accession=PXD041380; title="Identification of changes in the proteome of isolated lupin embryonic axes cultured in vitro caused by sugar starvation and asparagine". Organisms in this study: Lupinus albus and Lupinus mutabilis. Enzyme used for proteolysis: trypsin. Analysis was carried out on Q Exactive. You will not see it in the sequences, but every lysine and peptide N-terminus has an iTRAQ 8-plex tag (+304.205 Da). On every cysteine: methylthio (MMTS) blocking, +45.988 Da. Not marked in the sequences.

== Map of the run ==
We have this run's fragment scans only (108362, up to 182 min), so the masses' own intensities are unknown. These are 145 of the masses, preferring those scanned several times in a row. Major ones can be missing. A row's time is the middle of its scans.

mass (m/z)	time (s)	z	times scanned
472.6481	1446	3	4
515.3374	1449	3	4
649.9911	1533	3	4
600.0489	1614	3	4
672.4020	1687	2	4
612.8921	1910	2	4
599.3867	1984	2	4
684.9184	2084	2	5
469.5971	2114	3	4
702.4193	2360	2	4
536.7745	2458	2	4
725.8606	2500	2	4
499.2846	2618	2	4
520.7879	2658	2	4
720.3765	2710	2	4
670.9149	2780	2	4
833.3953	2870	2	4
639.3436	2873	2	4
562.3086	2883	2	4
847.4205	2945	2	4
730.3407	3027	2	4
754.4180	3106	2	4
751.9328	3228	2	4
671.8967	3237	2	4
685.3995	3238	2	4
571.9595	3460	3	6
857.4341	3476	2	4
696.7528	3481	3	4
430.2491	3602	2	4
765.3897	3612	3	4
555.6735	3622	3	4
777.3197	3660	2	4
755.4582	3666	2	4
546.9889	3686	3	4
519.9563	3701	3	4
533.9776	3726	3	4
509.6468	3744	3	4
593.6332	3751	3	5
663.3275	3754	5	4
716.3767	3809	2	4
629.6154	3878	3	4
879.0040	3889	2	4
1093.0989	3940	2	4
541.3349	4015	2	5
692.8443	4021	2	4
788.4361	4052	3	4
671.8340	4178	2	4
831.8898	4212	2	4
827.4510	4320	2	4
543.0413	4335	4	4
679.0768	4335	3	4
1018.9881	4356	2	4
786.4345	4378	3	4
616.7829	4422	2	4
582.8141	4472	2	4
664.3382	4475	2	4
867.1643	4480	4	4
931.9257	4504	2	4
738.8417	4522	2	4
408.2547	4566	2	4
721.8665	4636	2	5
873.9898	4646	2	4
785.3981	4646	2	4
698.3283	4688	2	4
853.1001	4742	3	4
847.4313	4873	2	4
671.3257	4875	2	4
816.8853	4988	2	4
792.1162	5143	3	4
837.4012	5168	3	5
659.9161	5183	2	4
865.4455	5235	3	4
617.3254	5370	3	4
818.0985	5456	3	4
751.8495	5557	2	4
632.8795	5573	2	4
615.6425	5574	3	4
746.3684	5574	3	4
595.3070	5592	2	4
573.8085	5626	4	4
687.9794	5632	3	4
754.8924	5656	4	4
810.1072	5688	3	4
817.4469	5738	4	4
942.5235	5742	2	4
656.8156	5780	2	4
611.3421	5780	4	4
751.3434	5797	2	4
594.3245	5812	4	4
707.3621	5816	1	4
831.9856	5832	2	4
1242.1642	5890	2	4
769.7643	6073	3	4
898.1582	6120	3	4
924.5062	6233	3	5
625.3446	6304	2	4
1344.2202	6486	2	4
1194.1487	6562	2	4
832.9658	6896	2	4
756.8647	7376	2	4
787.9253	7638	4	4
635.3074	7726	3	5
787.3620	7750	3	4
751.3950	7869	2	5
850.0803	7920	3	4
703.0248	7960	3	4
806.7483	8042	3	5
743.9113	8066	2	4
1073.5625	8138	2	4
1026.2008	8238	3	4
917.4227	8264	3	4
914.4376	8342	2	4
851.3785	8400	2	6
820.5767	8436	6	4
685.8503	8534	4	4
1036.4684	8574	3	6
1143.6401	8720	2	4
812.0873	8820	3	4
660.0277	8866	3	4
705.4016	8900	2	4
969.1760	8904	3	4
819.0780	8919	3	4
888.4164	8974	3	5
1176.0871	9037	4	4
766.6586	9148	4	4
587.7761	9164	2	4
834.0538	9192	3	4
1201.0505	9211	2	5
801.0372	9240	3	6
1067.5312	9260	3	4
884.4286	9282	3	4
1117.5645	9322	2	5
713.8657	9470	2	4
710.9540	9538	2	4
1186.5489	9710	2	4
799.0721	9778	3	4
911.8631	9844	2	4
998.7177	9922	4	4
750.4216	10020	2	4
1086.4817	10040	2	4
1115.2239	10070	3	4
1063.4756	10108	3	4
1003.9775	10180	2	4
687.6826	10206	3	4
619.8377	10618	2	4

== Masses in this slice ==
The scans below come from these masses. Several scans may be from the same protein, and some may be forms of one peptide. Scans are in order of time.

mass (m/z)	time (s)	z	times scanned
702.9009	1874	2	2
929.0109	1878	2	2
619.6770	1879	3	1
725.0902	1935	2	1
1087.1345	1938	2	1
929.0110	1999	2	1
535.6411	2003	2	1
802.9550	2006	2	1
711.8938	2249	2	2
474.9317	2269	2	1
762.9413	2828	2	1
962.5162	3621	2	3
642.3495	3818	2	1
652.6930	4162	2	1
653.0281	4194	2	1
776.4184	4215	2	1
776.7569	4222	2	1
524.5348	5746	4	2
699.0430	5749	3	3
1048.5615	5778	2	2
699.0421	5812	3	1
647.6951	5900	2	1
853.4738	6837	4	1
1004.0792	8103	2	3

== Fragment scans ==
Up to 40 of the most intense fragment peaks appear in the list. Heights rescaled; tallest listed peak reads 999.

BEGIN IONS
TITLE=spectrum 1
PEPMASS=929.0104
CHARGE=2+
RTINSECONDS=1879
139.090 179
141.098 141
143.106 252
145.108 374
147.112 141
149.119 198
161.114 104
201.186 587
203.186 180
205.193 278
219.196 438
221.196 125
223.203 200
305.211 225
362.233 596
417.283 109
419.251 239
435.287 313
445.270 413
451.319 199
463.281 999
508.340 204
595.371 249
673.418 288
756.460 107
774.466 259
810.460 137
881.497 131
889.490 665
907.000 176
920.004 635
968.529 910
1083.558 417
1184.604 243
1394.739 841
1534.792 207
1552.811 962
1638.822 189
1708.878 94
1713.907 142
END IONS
Suggested sequence: GTPLTN(deam)SASQSGK - very high, 99%
Peak assignments:
463.28  b2
968.53  y7
1394.74  y11
889.49  b6
920.00  precursor-H2O²⁺
362.23  b1
1083.56  y8
445.27  b2-H2O
435.29  a2
673.42  b4
774.47  b5
595.37  y3
1184.60  y9
305.21  cleaved tag
508.34  y2
451.32  y1
810.46  y5
881.50  y6
756.46  b5-H2O

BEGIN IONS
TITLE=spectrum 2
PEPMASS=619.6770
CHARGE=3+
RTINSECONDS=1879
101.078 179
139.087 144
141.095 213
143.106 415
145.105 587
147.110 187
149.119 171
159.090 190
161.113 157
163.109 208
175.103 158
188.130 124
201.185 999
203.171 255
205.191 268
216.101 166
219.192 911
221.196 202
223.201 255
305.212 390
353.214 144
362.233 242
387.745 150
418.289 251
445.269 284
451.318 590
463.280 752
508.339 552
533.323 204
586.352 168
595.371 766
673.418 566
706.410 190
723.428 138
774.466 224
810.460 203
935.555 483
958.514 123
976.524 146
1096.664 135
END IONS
Same neutral mass as scan 1, at another charge and at about the same time. Recurring here: that scan's b1, b2, b4, b5, y1, y2, y3 and y5.
Suggested sequence: GTPLTN(deam)SASQSGK - very high, 98%
Peak assignments:
595.37  y3
463.28  b2
451.32  y1
673.42  b4
508.34  y2
305.21  cleaved tag
445.27  b2-H2O
362.23  b1
774.47  b5
810.46  y5
706.41  y4-NH3
976.52  b7
353.21  y4-H2O²⁺
723.43  y4
958.51  b7-H2O

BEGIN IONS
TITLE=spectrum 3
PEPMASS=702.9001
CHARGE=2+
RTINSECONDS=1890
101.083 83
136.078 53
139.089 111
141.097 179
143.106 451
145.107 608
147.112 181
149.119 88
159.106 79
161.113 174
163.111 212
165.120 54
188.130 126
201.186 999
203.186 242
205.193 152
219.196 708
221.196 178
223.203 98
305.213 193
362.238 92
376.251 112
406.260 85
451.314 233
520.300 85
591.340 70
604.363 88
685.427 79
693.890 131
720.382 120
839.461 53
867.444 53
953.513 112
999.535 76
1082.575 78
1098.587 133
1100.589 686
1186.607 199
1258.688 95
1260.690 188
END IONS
Suggested sequence: TNAEFSK - high, 90%
Peak assignments:
451.31  y1
305.21  cleaved tag
693.89  precursor-H2O²⁺
720.38  b4
406.26  b1
520.30  b2
685.43  y3
999.54  y6
591.34  b3
867.44  b5

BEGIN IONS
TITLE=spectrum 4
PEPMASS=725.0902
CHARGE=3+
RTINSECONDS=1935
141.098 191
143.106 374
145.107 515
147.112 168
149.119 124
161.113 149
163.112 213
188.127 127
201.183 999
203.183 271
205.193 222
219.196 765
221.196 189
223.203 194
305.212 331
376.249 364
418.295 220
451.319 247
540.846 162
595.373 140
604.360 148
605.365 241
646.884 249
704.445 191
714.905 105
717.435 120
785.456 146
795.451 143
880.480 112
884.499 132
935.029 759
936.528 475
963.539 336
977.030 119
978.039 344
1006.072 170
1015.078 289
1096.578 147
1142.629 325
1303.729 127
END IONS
Suggested sequence: AIDSSKPAAESGK - low, 45% / ALDSSKPAAESGK - low, 45%
Peak assignments (top candidate):
376.25  b1
963.54  y7
305.21  cleaved tag
451.32  y1
604.36  b3
785.46  y10²⁺
795.45  y5
595.37  y3

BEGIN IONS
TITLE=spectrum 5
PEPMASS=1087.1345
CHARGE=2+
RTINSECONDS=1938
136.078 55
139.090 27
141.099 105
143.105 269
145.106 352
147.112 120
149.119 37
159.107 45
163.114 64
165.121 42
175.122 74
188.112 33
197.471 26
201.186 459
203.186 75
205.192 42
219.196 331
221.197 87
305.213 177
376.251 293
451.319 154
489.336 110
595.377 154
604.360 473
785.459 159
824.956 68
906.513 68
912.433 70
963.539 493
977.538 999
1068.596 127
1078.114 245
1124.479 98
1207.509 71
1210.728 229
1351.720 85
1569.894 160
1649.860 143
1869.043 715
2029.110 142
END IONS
Suggested sequence: AIDSSKPAAESGK - low, 50% / ALDSSKPAAESGK - low, 50%
Peak assignments (top candidate):
963.54  y7
604.36  b3
376.25  b1
1210.73  b6
305.21  cleaved tag
1569.89  y10
785.46  y10²⁺
595.38  y3
451.32  y1
489.34  b2
824.96  b11-NH3²⁺

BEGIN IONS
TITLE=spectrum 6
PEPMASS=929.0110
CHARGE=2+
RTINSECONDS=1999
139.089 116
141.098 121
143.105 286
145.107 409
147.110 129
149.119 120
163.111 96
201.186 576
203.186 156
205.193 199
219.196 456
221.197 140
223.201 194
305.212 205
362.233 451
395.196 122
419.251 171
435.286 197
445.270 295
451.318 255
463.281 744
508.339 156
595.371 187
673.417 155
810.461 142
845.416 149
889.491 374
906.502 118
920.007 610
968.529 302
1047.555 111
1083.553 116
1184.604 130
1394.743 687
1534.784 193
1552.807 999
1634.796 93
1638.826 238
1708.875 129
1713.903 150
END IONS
The same precursor as scan 1, but 2 min later. The peaks in common include scan 1's y1, y2, y3, y5, y7, y8, y9 and y11.
Suggested sequence: GTPLTN(deam)SASQSGK - very high, 99%
Peak assignments:
463.28  b2
1394.74  y11
920.01  precursor-H2O²⁺
362.23  b1
889.49  b6
968.53  y7
445.27  b2-H2O
451.32  y1
305.21  cleaved tag
435.29  a2
595.37  y3
508.34  y2
673.42  b4
810.46  y5
1184.60  y9
1083.55  y8
1047.56  b8

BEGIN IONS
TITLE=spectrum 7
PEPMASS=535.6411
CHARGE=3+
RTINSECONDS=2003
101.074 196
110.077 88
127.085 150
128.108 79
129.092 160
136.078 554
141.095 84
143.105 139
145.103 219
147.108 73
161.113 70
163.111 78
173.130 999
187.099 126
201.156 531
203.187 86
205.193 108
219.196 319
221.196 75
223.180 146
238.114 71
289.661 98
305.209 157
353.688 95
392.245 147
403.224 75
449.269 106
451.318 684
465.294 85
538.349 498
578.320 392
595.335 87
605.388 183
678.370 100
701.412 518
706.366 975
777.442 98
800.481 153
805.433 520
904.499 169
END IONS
Suggested sequence: SGEQVVYSK - very high, 99%
Peak assignments:
706.37  b4
451.32  y1
805.43  b5
701.41  y3
538.35  y2
904.50  b6
800.48  y4
392.25  b1
449.27  b2
678.37  a4
777.44  a5

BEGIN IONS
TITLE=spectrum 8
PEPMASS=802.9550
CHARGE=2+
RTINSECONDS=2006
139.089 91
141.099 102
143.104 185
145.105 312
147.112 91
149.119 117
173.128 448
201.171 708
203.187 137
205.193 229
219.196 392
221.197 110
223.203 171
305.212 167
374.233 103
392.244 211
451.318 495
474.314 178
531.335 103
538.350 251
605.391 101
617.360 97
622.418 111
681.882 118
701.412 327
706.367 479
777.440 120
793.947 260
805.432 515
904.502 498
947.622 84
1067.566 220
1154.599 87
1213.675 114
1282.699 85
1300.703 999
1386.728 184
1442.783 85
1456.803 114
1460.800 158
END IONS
Same neutral mass as scan 7, at another charge and at about the same time. The peaks in common include that scan's b1, b4, b5, b6, y1, y2 and y3.
Suggested sequence: SGEQVVYSK - very high, 99%
Peak assignments:
805.43  b5
904.50  b6
451.32  y1
706.37  b4
701.41  y3
793.95  precursor-H2O²⁺
538.35  y2
1067.57  b7
392.24  b1
305.21  cleaved tag
777.44  a5
1213.68  y8
1154.60  b8

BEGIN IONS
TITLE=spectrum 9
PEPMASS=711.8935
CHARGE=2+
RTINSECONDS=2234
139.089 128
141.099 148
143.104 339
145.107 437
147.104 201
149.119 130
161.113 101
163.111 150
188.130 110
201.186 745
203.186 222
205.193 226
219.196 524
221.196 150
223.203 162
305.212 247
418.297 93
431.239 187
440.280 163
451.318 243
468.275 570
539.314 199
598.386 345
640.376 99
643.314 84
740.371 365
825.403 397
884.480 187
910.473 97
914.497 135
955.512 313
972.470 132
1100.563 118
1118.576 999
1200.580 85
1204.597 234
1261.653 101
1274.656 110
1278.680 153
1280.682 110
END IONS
Suggested sequence: YAGNDFK - high, 95%
Peak assignments:
468.28  b1
825.40  b5
598.39  y2
955.51  y6
305.21  cleaved tag
451.32  y1
539.31  b2
884.48  y5
440.28  a1
972.47  b6

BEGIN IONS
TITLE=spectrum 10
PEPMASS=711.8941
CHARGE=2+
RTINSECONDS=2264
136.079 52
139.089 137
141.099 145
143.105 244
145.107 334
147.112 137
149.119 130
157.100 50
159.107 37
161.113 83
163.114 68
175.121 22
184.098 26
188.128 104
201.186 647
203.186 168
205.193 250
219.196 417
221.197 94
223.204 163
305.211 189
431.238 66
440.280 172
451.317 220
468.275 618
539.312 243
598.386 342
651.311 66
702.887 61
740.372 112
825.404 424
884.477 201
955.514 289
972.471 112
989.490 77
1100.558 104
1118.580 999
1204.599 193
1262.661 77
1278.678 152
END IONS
The same precursor as scan 9. Shared peaks include scan 9's b1, b2, b5, b6, y1, y2, y5 and y6.
Suggested sequence: YAGNDFK - high, 90%
Peak assignments:
468.28  b1
825.40  b5
598.39  y2
955.51  y6
539.31  b2
451.32  y1
884.48  y5
305.21  cleaved tag
440.28  a1
972.47  b6
702.89  precursor-H2O²⁺

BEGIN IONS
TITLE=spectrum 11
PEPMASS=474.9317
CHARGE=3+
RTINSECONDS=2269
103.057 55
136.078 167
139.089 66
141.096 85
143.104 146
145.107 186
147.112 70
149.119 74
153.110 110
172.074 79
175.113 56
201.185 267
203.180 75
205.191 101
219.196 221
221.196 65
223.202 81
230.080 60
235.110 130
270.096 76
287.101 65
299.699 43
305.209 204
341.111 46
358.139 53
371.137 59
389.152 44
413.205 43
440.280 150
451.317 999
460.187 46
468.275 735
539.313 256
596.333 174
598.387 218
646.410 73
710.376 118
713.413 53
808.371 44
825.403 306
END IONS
The same neutral mass as scan 10, in a different charge state and at about the same time. The peaks in common include that scan's b1, b2, b5, y1 and y2.
Suggested sequence: YAGNDFK - very high, 99%
Peak assignments:
451.32  y1
468.28  b1
825.40  b5
539.31  b2
598.39  y2
596.33  b3
440.28  a1
710.38  b4
713.41  y3
808.37  b5-NH3
299.70  y2²⁺

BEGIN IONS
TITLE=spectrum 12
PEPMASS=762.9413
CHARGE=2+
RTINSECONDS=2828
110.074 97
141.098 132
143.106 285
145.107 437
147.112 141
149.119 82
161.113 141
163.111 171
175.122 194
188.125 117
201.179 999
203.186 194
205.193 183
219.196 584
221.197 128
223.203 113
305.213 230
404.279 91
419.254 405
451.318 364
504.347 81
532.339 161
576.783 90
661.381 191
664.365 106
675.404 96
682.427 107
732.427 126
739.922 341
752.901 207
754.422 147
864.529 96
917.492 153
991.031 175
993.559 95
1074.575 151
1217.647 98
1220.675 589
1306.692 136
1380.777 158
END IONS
Suggested sequence: NIEAGLGDK - high, 90%
Peak assignments:
419.25  b1
451.32  y1
305.21  cleaved tag
661.38  b3
532.34  b2
1074.58  b8
993.56  y7
504.35  a2

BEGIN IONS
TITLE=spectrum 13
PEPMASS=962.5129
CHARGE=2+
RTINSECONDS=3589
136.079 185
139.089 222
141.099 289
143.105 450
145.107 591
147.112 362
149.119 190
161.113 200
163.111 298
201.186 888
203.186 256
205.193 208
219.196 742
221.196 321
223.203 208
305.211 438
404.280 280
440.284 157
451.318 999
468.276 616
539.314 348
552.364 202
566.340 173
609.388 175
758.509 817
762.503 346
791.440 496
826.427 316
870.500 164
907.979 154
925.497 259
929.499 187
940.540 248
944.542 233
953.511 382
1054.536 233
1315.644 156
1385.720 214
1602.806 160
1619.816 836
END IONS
Suggested sequence: YAGTEVEFNGTK - very high, 99%
Peak assignments:
451.32  y1
468.28  b1
305.21  cleaved tag
953.51  precursor-H2O²⁺
539.31  b2
826.43  b5
925.50  b6
1054.54  b7
1385.72  y10
552.36  y2
609.39  y3
870.50  y5
440.28  a1
1315.64  b9

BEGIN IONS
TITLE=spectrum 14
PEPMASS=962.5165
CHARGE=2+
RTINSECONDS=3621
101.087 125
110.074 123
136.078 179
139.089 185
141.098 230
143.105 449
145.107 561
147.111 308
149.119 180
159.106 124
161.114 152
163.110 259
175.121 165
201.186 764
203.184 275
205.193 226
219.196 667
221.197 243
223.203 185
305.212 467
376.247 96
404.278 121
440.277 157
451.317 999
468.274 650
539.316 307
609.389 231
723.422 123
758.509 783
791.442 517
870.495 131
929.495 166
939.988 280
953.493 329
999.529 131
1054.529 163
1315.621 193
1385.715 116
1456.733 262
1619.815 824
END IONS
Same precursor as scan 13. Recurring here: scan 13's b1, b2, b7, b9, y1, y3, y5 and y10.
Suggested sequence: YAGTEVEFNGTK - very high, 99%
Peak assignments:
451.32  y1
468.27  b1
305.21  cleaved tag
953.49  precursor-H2O²⁺
539.32  b2
1456.73  y11
609.39  y3
1315.62  b9
136.08  immonium Y
1054.53  b7
440.28  a1
999.53  y6
870.50  y5
723.42  y4
1385.72  y10

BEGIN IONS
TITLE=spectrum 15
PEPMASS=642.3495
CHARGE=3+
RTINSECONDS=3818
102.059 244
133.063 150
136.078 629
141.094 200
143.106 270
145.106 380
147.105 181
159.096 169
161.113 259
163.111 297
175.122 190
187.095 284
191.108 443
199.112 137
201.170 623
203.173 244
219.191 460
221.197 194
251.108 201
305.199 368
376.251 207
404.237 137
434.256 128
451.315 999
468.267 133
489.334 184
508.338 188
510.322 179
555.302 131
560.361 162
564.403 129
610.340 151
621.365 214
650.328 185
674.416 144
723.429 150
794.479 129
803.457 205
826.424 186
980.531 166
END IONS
Suggested sequence: YAGTEVEFNGTK with an M+1 precursor - low, 50%
Peak assignments:
451.32  y1
136.08  immonium Y
305.20  y3²⁺
826.42  b5
723.43  y4
468.27  b1

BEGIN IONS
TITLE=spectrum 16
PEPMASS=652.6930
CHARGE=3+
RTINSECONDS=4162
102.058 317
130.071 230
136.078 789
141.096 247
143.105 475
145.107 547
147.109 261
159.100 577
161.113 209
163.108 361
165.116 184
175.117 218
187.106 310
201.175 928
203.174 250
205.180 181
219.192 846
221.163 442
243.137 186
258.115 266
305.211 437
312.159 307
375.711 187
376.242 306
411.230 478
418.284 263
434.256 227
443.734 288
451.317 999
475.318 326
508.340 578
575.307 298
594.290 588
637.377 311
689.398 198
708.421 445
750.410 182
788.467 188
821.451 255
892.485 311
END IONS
Suggested sequence: AVM(ox)QAAQEVAEGK - very high, 99%
Peak assignments:
451.32  y1
508.34  y2
708.42  y4
305.21  cleaved tag
475.32  b2
892.49  b6
637.38  y3
376.24  b1
821.45  b5
750.41  b4

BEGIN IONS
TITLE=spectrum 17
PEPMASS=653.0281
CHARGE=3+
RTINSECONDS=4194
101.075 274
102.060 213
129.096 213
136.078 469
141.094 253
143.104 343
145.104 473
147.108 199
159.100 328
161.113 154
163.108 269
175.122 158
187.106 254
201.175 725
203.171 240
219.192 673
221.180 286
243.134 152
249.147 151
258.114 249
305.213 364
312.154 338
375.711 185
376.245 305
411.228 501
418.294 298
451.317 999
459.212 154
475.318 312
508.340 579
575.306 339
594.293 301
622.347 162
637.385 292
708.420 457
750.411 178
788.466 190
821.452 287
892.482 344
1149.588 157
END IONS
Suggested sequence: AVM(ox)QAAQEVAEGK with an M+1 precursor - very high, 99%
Peak assignments:
451.32  y1
508.34  y2
708.42  y4
305.21  cleaved tag
892.48  b6
475.32  b2
376.25  b1
637.39  y3
821.45  b5
750.41  b4
622.35  b3
1149.59  b8

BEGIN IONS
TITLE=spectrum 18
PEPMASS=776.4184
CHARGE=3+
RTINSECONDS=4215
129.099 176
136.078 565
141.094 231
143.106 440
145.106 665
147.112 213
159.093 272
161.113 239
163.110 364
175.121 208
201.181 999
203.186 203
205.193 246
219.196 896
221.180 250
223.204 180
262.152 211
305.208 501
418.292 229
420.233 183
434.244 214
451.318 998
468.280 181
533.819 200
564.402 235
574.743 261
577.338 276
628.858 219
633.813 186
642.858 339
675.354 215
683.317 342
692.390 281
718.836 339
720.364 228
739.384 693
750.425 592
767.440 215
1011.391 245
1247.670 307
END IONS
Suggested sequence: EERDTFGPIQVPSDK with an M+1 precursor - moderate, 65%
Peak assignments:
451.32  y1
739.38  b10²⁺
750.43  y4
675.35  b9²⁺

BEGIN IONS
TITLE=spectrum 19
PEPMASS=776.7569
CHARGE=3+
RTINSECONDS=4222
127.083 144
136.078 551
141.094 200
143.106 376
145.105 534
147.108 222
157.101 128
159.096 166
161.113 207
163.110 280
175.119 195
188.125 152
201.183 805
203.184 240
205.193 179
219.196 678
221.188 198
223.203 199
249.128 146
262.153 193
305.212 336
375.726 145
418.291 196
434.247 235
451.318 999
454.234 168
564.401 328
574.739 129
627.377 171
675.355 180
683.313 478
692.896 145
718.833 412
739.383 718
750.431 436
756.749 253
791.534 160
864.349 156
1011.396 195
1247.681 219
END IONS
Suggested sequence: EERDTFGPIQVPSDK with an M+2 precursor - high, 90%
Peak assignments:
451.32  y1
739.38  b10²⁺
750.43  y4
305.21  cleaved tag
675.36  b9²⁺

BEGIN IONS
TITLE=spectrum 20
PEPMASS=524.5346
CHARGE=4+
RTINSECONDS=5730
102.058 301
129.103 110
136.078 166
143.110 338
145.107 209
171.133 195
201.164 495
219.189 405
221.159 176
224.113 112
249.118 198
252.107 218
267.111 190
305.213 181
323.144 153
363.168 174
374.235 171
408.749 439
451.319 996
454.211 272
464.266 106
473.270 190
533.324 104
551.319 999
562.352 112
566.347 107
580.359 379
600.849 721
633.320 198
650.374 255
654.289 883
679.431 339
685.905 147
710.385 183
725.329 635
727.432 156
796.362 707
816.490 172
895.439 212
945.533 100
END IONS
Suggested sequence: CAEAAVVGVEHEVK - moderate, 75% / CAEAAVVGVEHVEK - very low, 20%
Peak assignments (top candidate):
551.32  y7²⁺
451.32  y1
654.29  b3
600.85  y8²⁺
796.36  b5
725.33  b4
408.75  y4²⁺
679.43  y3
454.21  b1
895.44  b6
267.11  EH internal
473.27  y5²⁺
305.21  cleaved tag
816.49  y4
685.91  y10²⁺
464.27  y5-H2O²⁺
945.53  y5

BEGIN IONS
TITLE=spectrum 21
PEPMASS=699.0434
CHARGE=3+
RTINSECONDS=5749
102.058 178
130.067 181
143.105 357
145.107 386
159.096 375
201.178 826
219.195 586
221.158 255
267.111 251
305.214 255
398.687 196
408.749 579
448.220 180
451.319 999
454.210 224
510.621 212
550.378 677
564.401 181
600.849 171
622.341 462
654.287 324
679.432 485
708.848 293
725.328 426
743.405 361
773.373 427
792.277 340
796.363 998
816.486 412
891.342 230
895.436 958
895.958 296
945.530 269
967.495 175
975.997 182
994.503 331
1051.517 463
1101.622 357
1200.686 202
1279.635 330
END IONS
Suggested sequence: CAEAAVVGVEHEVK - very high, 99%
Peak assignments:
451.32  y1
796.36  b5
895.44  b6
408.75  y4²⁺
679.43  y3
1051.52  b8
773.37  b12²⁺
725.33  b4
816.49  y4
1101.62  y7
994.50  b7
1279.64  b10
654.29  b3
708.85  b11²⁺
945.53  y5
305.21  cleaved tag
267.11  EH internal
454.21  b1
1200.69  y8
600.85  y8²⁺

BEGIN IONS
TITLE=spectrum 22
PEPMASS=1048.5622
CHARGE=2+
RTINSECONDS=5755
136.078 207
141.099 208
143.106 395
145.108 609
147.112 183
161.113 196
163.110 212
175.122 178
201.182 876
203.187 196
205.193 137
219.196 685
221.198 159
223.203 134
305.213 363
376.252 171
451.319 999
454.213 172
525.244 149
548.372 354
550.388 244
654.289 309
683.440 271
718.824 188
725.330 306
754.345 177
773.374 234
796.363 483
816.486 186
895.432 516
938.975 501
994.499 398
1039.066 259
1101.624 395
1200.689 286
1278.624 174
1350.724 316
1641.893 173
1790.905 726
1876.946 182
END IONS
Suggested sequence: CAEAAVVGVEHEVK with an M+1 precursor - very high, 99%
Peak assignments:
451.32  y1
895.43  b6
796.36  b5
994.50  b7
1101.62  y7
305.21  cleaved tag
654.29  b3
725.33  b4
1200.69  y8
1039.07  precursor-H2O²⁺
550.39  y2
773.37  b12²⁺
816.49  y4
1641.89  y13
454.21  b1
525.24  b2

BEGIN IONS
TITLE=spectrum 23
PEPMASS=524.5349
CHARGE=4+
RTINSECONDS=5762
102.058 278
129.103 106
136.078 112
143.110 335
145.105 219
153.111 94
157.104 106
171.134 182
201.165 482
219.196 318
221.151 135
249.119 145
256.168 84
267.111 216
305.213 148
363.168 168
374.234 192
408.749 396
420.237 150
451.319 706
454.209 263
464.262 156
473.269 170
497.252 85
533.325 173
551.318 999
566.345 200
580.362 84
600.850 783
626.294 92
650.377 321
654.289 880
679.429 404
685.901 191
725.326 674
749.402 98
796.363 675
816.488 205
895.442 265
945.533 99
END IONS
The same neutral mass as scan 21, in a different charge state and at about the same time. Shared peaks include that scan's b4, b5, y1, y3, y4, y4²⁺, y5 and y8²⁺.
Suggested sequence: CAEAAVVGVEHEVK - very high, 99%
Peak assignments:
551.32  y7²⁺
654.29  b3
600.85  y8²⁺
451.32  y1
796.36  b5
725.33  b4
679.43  y3
408.75  y4²⁺
650.38  y9²⁺
454.21  b1
816.49  y4
685.90  y10²⁺
473.27  y5²⁺
464.26  y5-H2O²⁺
305.21  cleaved tag
945.53  y5
626.29  a3
497.25  a2
256.17  VVG internal

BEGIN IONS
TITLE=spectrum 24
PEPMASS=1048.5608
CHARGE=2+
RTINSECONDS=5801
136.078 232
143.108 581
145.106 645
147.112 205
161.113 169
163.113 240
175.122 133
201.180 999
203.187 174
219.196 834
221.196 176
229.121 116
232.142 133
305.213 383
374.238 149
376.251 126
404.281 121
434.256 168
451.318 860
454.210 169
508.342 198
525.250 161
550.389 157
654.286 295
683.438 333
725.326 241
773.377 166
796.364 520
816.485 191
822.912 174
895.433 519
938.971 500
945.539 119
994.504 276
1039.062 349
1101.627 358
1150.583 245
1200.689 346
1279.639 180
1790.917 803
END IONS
Suggested sequence: CAEAAVVGVEHEVK with an M+1 precursor - very high, 99%
Peak assignments:
451.32  y1
796.36  b5
895.43  b6
305.21  cleaved tag
1101.63  y7
1039.06  precursor-H2O²⁺
1200.69  y8
654.29  b3
994.50  b7
1150.58  b9
725.33  b4
816.49  y4
1279.64  b10
822.91  b13²⁺
454.21  b1
773.38  b12²⁺
525.25  b2
550.39  y2
945.54  y5

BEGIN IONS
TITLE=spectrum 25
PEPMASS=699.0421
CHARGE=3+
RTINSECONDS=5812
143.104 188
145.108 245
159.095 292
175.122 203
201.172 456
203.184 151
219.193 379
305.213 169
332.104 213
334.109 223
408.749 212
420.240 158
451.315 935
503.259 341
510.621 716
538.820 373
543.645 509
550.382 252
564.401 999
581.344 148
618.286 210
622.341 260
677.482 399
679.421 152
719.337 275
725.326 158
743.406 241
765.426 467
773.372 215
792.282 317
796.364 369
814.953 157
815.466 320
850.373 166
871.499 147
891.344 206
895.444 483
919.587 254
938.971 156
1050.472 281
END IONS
The same precursor as scan 21. The peaks in common include that scan's b4, b5, b6, b12²⁺, y1, y3 and y4²⁺.
Suggested sequence: CAEAAVVGVEHEVK - very high, 99%
Peak assignments:
451.32  y1
895.44  b6
796.36  b5
550.38  y2
773.37  b12²⁺
408.75  y4²⁺
305.21  cleaved tag
725.33  b4
679.42  y3

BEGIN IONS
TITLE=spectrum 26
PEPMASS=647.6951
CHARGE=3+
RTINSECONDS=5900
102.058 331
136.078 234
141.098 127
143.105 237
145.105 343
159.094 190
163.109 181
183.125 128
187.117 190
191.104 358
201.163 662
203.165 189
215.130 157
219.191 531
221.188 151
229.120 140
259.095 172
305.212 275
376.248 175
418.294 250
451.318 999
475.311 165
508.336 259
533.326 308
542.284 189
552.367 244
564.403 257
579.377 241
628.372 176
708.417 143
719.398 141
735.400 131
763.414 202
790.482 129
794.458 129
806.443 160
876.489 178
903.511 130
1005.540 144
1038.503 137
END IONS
Compared with scan 16, the neutral mass is about 14.99 Da lighter. Shared peaks include scan 16's b1, b2, y1, y2 and y4. Moved by the same mass: scan 16's b4 to 735.40, b5 to 806.44.
Suggested sequence: AVMQ(deam)AAQEVAEGK - moderate, 70% / AVMQAAQEVAEGK with an M+1 precursor - very low, 20%
Peak assignments (top candidate):
451.32  y1
305.21  cleaved tag
508.34  y2
376.25  b1
475.31  b2
806.44  b5
1005.54  b7
708.42  y4
735.40  b4

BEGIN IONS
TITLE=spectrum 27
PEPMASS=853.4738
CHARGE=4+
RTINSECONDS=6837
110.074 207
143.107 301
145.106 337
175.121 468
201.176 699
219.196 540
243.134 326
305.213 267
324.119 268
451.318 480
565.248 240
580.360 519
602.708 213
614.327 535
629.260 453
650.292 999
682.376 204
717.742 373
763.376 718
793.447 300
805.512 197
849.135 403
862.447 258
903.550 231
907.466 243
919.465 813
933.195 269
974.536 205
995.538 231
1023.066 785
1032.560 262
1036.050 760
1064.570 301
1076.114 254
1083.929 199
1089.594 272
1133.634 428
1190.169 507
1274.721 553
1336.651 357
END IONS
Suggested sequence: DDDIVGILDTEDVKDLKPLNDR - very high, 99%
Peak assignments:
650.29  b3
919.47  b6
763.38  b4
1274.72  y8
614.33  y5
580.36  y7²⁺
1190.17  y15²⁺
175.12  y1
1133.63  y14²⁺
717.74  y13³⁺
933.20  b17³⁺
305.21  cleaved tag
1032.56  b7
862.45  b5
1076.11  y13²⁺
903.55  y10²⁺
602.71  y10³⁺

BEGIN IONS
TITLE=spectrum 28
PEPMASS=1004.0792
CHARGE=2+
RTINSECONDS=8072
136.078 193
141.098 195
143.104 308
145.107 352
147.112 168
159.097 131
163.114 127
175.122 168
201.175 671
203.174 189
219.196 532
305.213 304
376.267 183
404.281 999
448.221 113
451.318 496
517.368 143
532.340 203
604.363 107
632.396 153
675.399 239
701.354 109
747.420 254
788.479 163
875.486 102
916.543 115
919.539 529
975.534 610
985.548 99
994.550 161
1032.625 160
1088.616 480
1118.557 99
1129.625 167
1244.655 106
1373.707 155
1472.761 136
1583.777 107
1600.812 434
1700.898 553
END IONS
Suggested sequence: VLDDLDIPEELK - very high, 99%
Peak assignments:
404.28  b1
975.53  b6
919.54  y5
451.32  y1
1088.62  b7
305.21  cleaved tag
747.42  b4
1032.63  y6
632.40  b3
517.37  b2
1472.76  y10-H2O

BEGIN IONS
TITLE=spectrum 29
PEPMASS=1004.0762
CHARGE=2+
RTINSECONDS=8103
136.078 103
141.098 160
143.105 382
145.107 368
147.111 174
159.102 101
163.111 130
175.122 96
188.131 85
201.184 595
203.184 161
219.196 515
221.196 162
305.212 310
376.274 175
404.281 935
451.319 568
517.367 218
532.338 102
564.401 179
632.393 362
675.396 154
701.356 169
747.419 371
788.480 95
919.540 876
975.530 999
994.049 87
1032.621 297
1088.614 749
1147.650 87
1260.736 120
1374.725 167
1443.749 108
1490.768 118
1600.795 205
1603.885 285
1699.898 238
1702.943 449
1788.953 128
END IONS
The same precursor as scan 28. Recurring here: scan 28's b2, b3, b4, b6, b7, y1, y5 and y6.
Suggested sequence: VLDDLDIPEELK - very high, 99%
Peak assignments:
975.53  b6
404.28  b1
919.54  y5
1088.61  b7
451.32  y1
747.42  b4
632.39  b3
305.21  cleaved tag
1032.62  y6
1603.89  y11
517.37  b2
564.40  y2
1260.74  y8
1443.75  b10
1147.65  y7

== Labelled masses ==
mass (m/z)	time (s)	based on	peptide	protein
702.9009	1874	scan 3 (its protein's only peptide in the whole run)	TNAEFSK	Putative CBS domain-containing protein (A0A6A4QQ15) (rests on one peptide)
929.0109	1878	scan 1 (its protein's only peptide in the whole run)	GTPLTN(deam)SASQSGK	CXXC motif containing zinc binding protein (A0AAV1XLK8) (rests on one peptide)
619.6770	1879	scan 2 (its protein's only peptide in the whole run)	GTPLTN(deam)SASQSGK	CXXC motif containing zinc binding protein (A0AAV1XLK8) (rests on one peptide)
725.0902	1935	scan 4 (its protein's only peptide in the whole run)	AIDSSKPAAESGK (I or L uncertain)	RNA helicase (A0A6A4QS91) (rests on one peptide)
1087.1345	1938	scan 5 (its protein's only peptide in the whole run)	AIDSSKPAAESGK (I or L uncertain)	RNA helicase (A0A6A4QS91) (rests on one peptide)
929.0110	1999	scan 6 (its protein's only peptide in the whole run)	GTPLTN(deam)SASQSGK	CXXC motif containing zinc binding protein (A0AAV1XLK8) (rests on one peptide)
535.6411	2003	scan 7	SGEQVVYSK	20 kDa chaperonin, chloroplastic (A0AAV1W6J5)
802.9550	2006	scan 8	SGEQVVYSK	20 kDa chaperonin, chloroplastic (A0AAV1W6J5)
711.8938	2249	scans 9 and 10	YAGNDFK	20 kDa chaperonin, chloroplastic (A0AAV1W6J5)
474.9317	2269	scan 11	YAGNDFK	20 kDa chaperonin, chloroplastic (A0AAV1W6J5)
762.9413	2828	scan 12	NIEAGLGDK	acetate--CoA ligase (A0A6A4PB35)
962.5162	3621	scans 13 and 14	YAGTEVEFNGTK	20 kDa chaperonin, chloroplastic (A0AAV1W6J5)
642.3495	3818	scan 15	YAGTEVEFNGTK with an M+1 precursor (uncertain)	20 kDa chaperonin, chloroplastic (A0AAV1W6J5), if the peptide is right
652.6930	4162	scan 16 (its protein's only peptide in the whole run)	AVM(ox)QAAQEVAEGK	fumarate hydratase (A0A6A5LNJ5) (rests on one peptide)
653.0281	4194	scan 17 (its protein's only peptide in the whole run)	AVM(ox)QAAQEVAEGK with an M+1 precursor	fumarate hydratase (A0A6A5LNJ5) (rests on one peptide)
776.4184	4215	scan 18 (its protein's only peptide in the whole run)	EERDTFGPIQVPSDK with an M+1 precursor (uncertain)	fumarate hydratase (A0A6A5LNJ5), if the peptide is right (rests on one peptide)
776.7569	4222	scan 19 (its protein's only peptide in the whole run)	EERDTFGPIQVPSDK with an M+2 precursor	fumarate hydratase (A0A6A5LNJ5) (rests on one peptide)
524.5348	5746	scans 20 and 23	CAEAAVVGVEHEVK	acetate--CoA ligase (A0A6A4PB35)
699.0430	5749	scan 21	CAEAAVVGVEHEVK	acetate--CoA ligase (A0A6A4PB35)
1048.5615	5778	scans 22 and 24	CAEAAVVGVEHEVK with an M+1 precursor	acetate--CoA ligase (A0A6A4PB35)
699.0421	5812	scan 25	CAEAAVVGVEHEVK	acetate--CoA ligase (A0A6A4PB35)
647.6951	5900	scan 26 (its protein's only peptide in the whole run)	AVMQ(deam)AAQEVAEGK (uncertain)	fumarate hydratase (A0A6A5LNJ5) (rests on one peptide)
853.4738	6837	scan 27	DDDIVGILDTEDVKDLKPLNDR	20 kDa chaperonin, chloroplastic (A0AAV1W6J5)
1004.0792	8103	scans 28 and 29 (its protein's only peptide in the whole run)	VLDDLDIPEELK	Putative rossmann-like alpha/beta/alpha sandwich protein (A0A6A4NKL2) (rests on one peptide)

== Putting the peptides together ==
- Scans 7, 8, 9, 10, 11, 13, 14 and 27: 4 peptides of 20 kDa chaperonin, chloroplastic (LLUT_LOCUS5877, A0AAV1W6J5, Lupinus luteus). These scans cover residues 111-131, 137-158 and 219-225 of its 245 residues. Scan 15 may belong here too.
- Scans 12, 21, 22, 23, 24 and 25: 2 peptides of acetate--CoA ligase (Lalb_Chr14g0364211, A0A6A4PB35, Lupinus albus). These scans cover residues 165-173 and 629-642 of its 734 residues. Scan 20 may belong here too.
- Scans 16, 17, 19 and 26: 2 peptides of fumarate hydratase (Lalb_Chr21g0309351, A0A6A5LNJ5, Lupinus albus). These scans cover residues 38-52 and 105-117 of its 497 residues. Scan 18 may belong here too.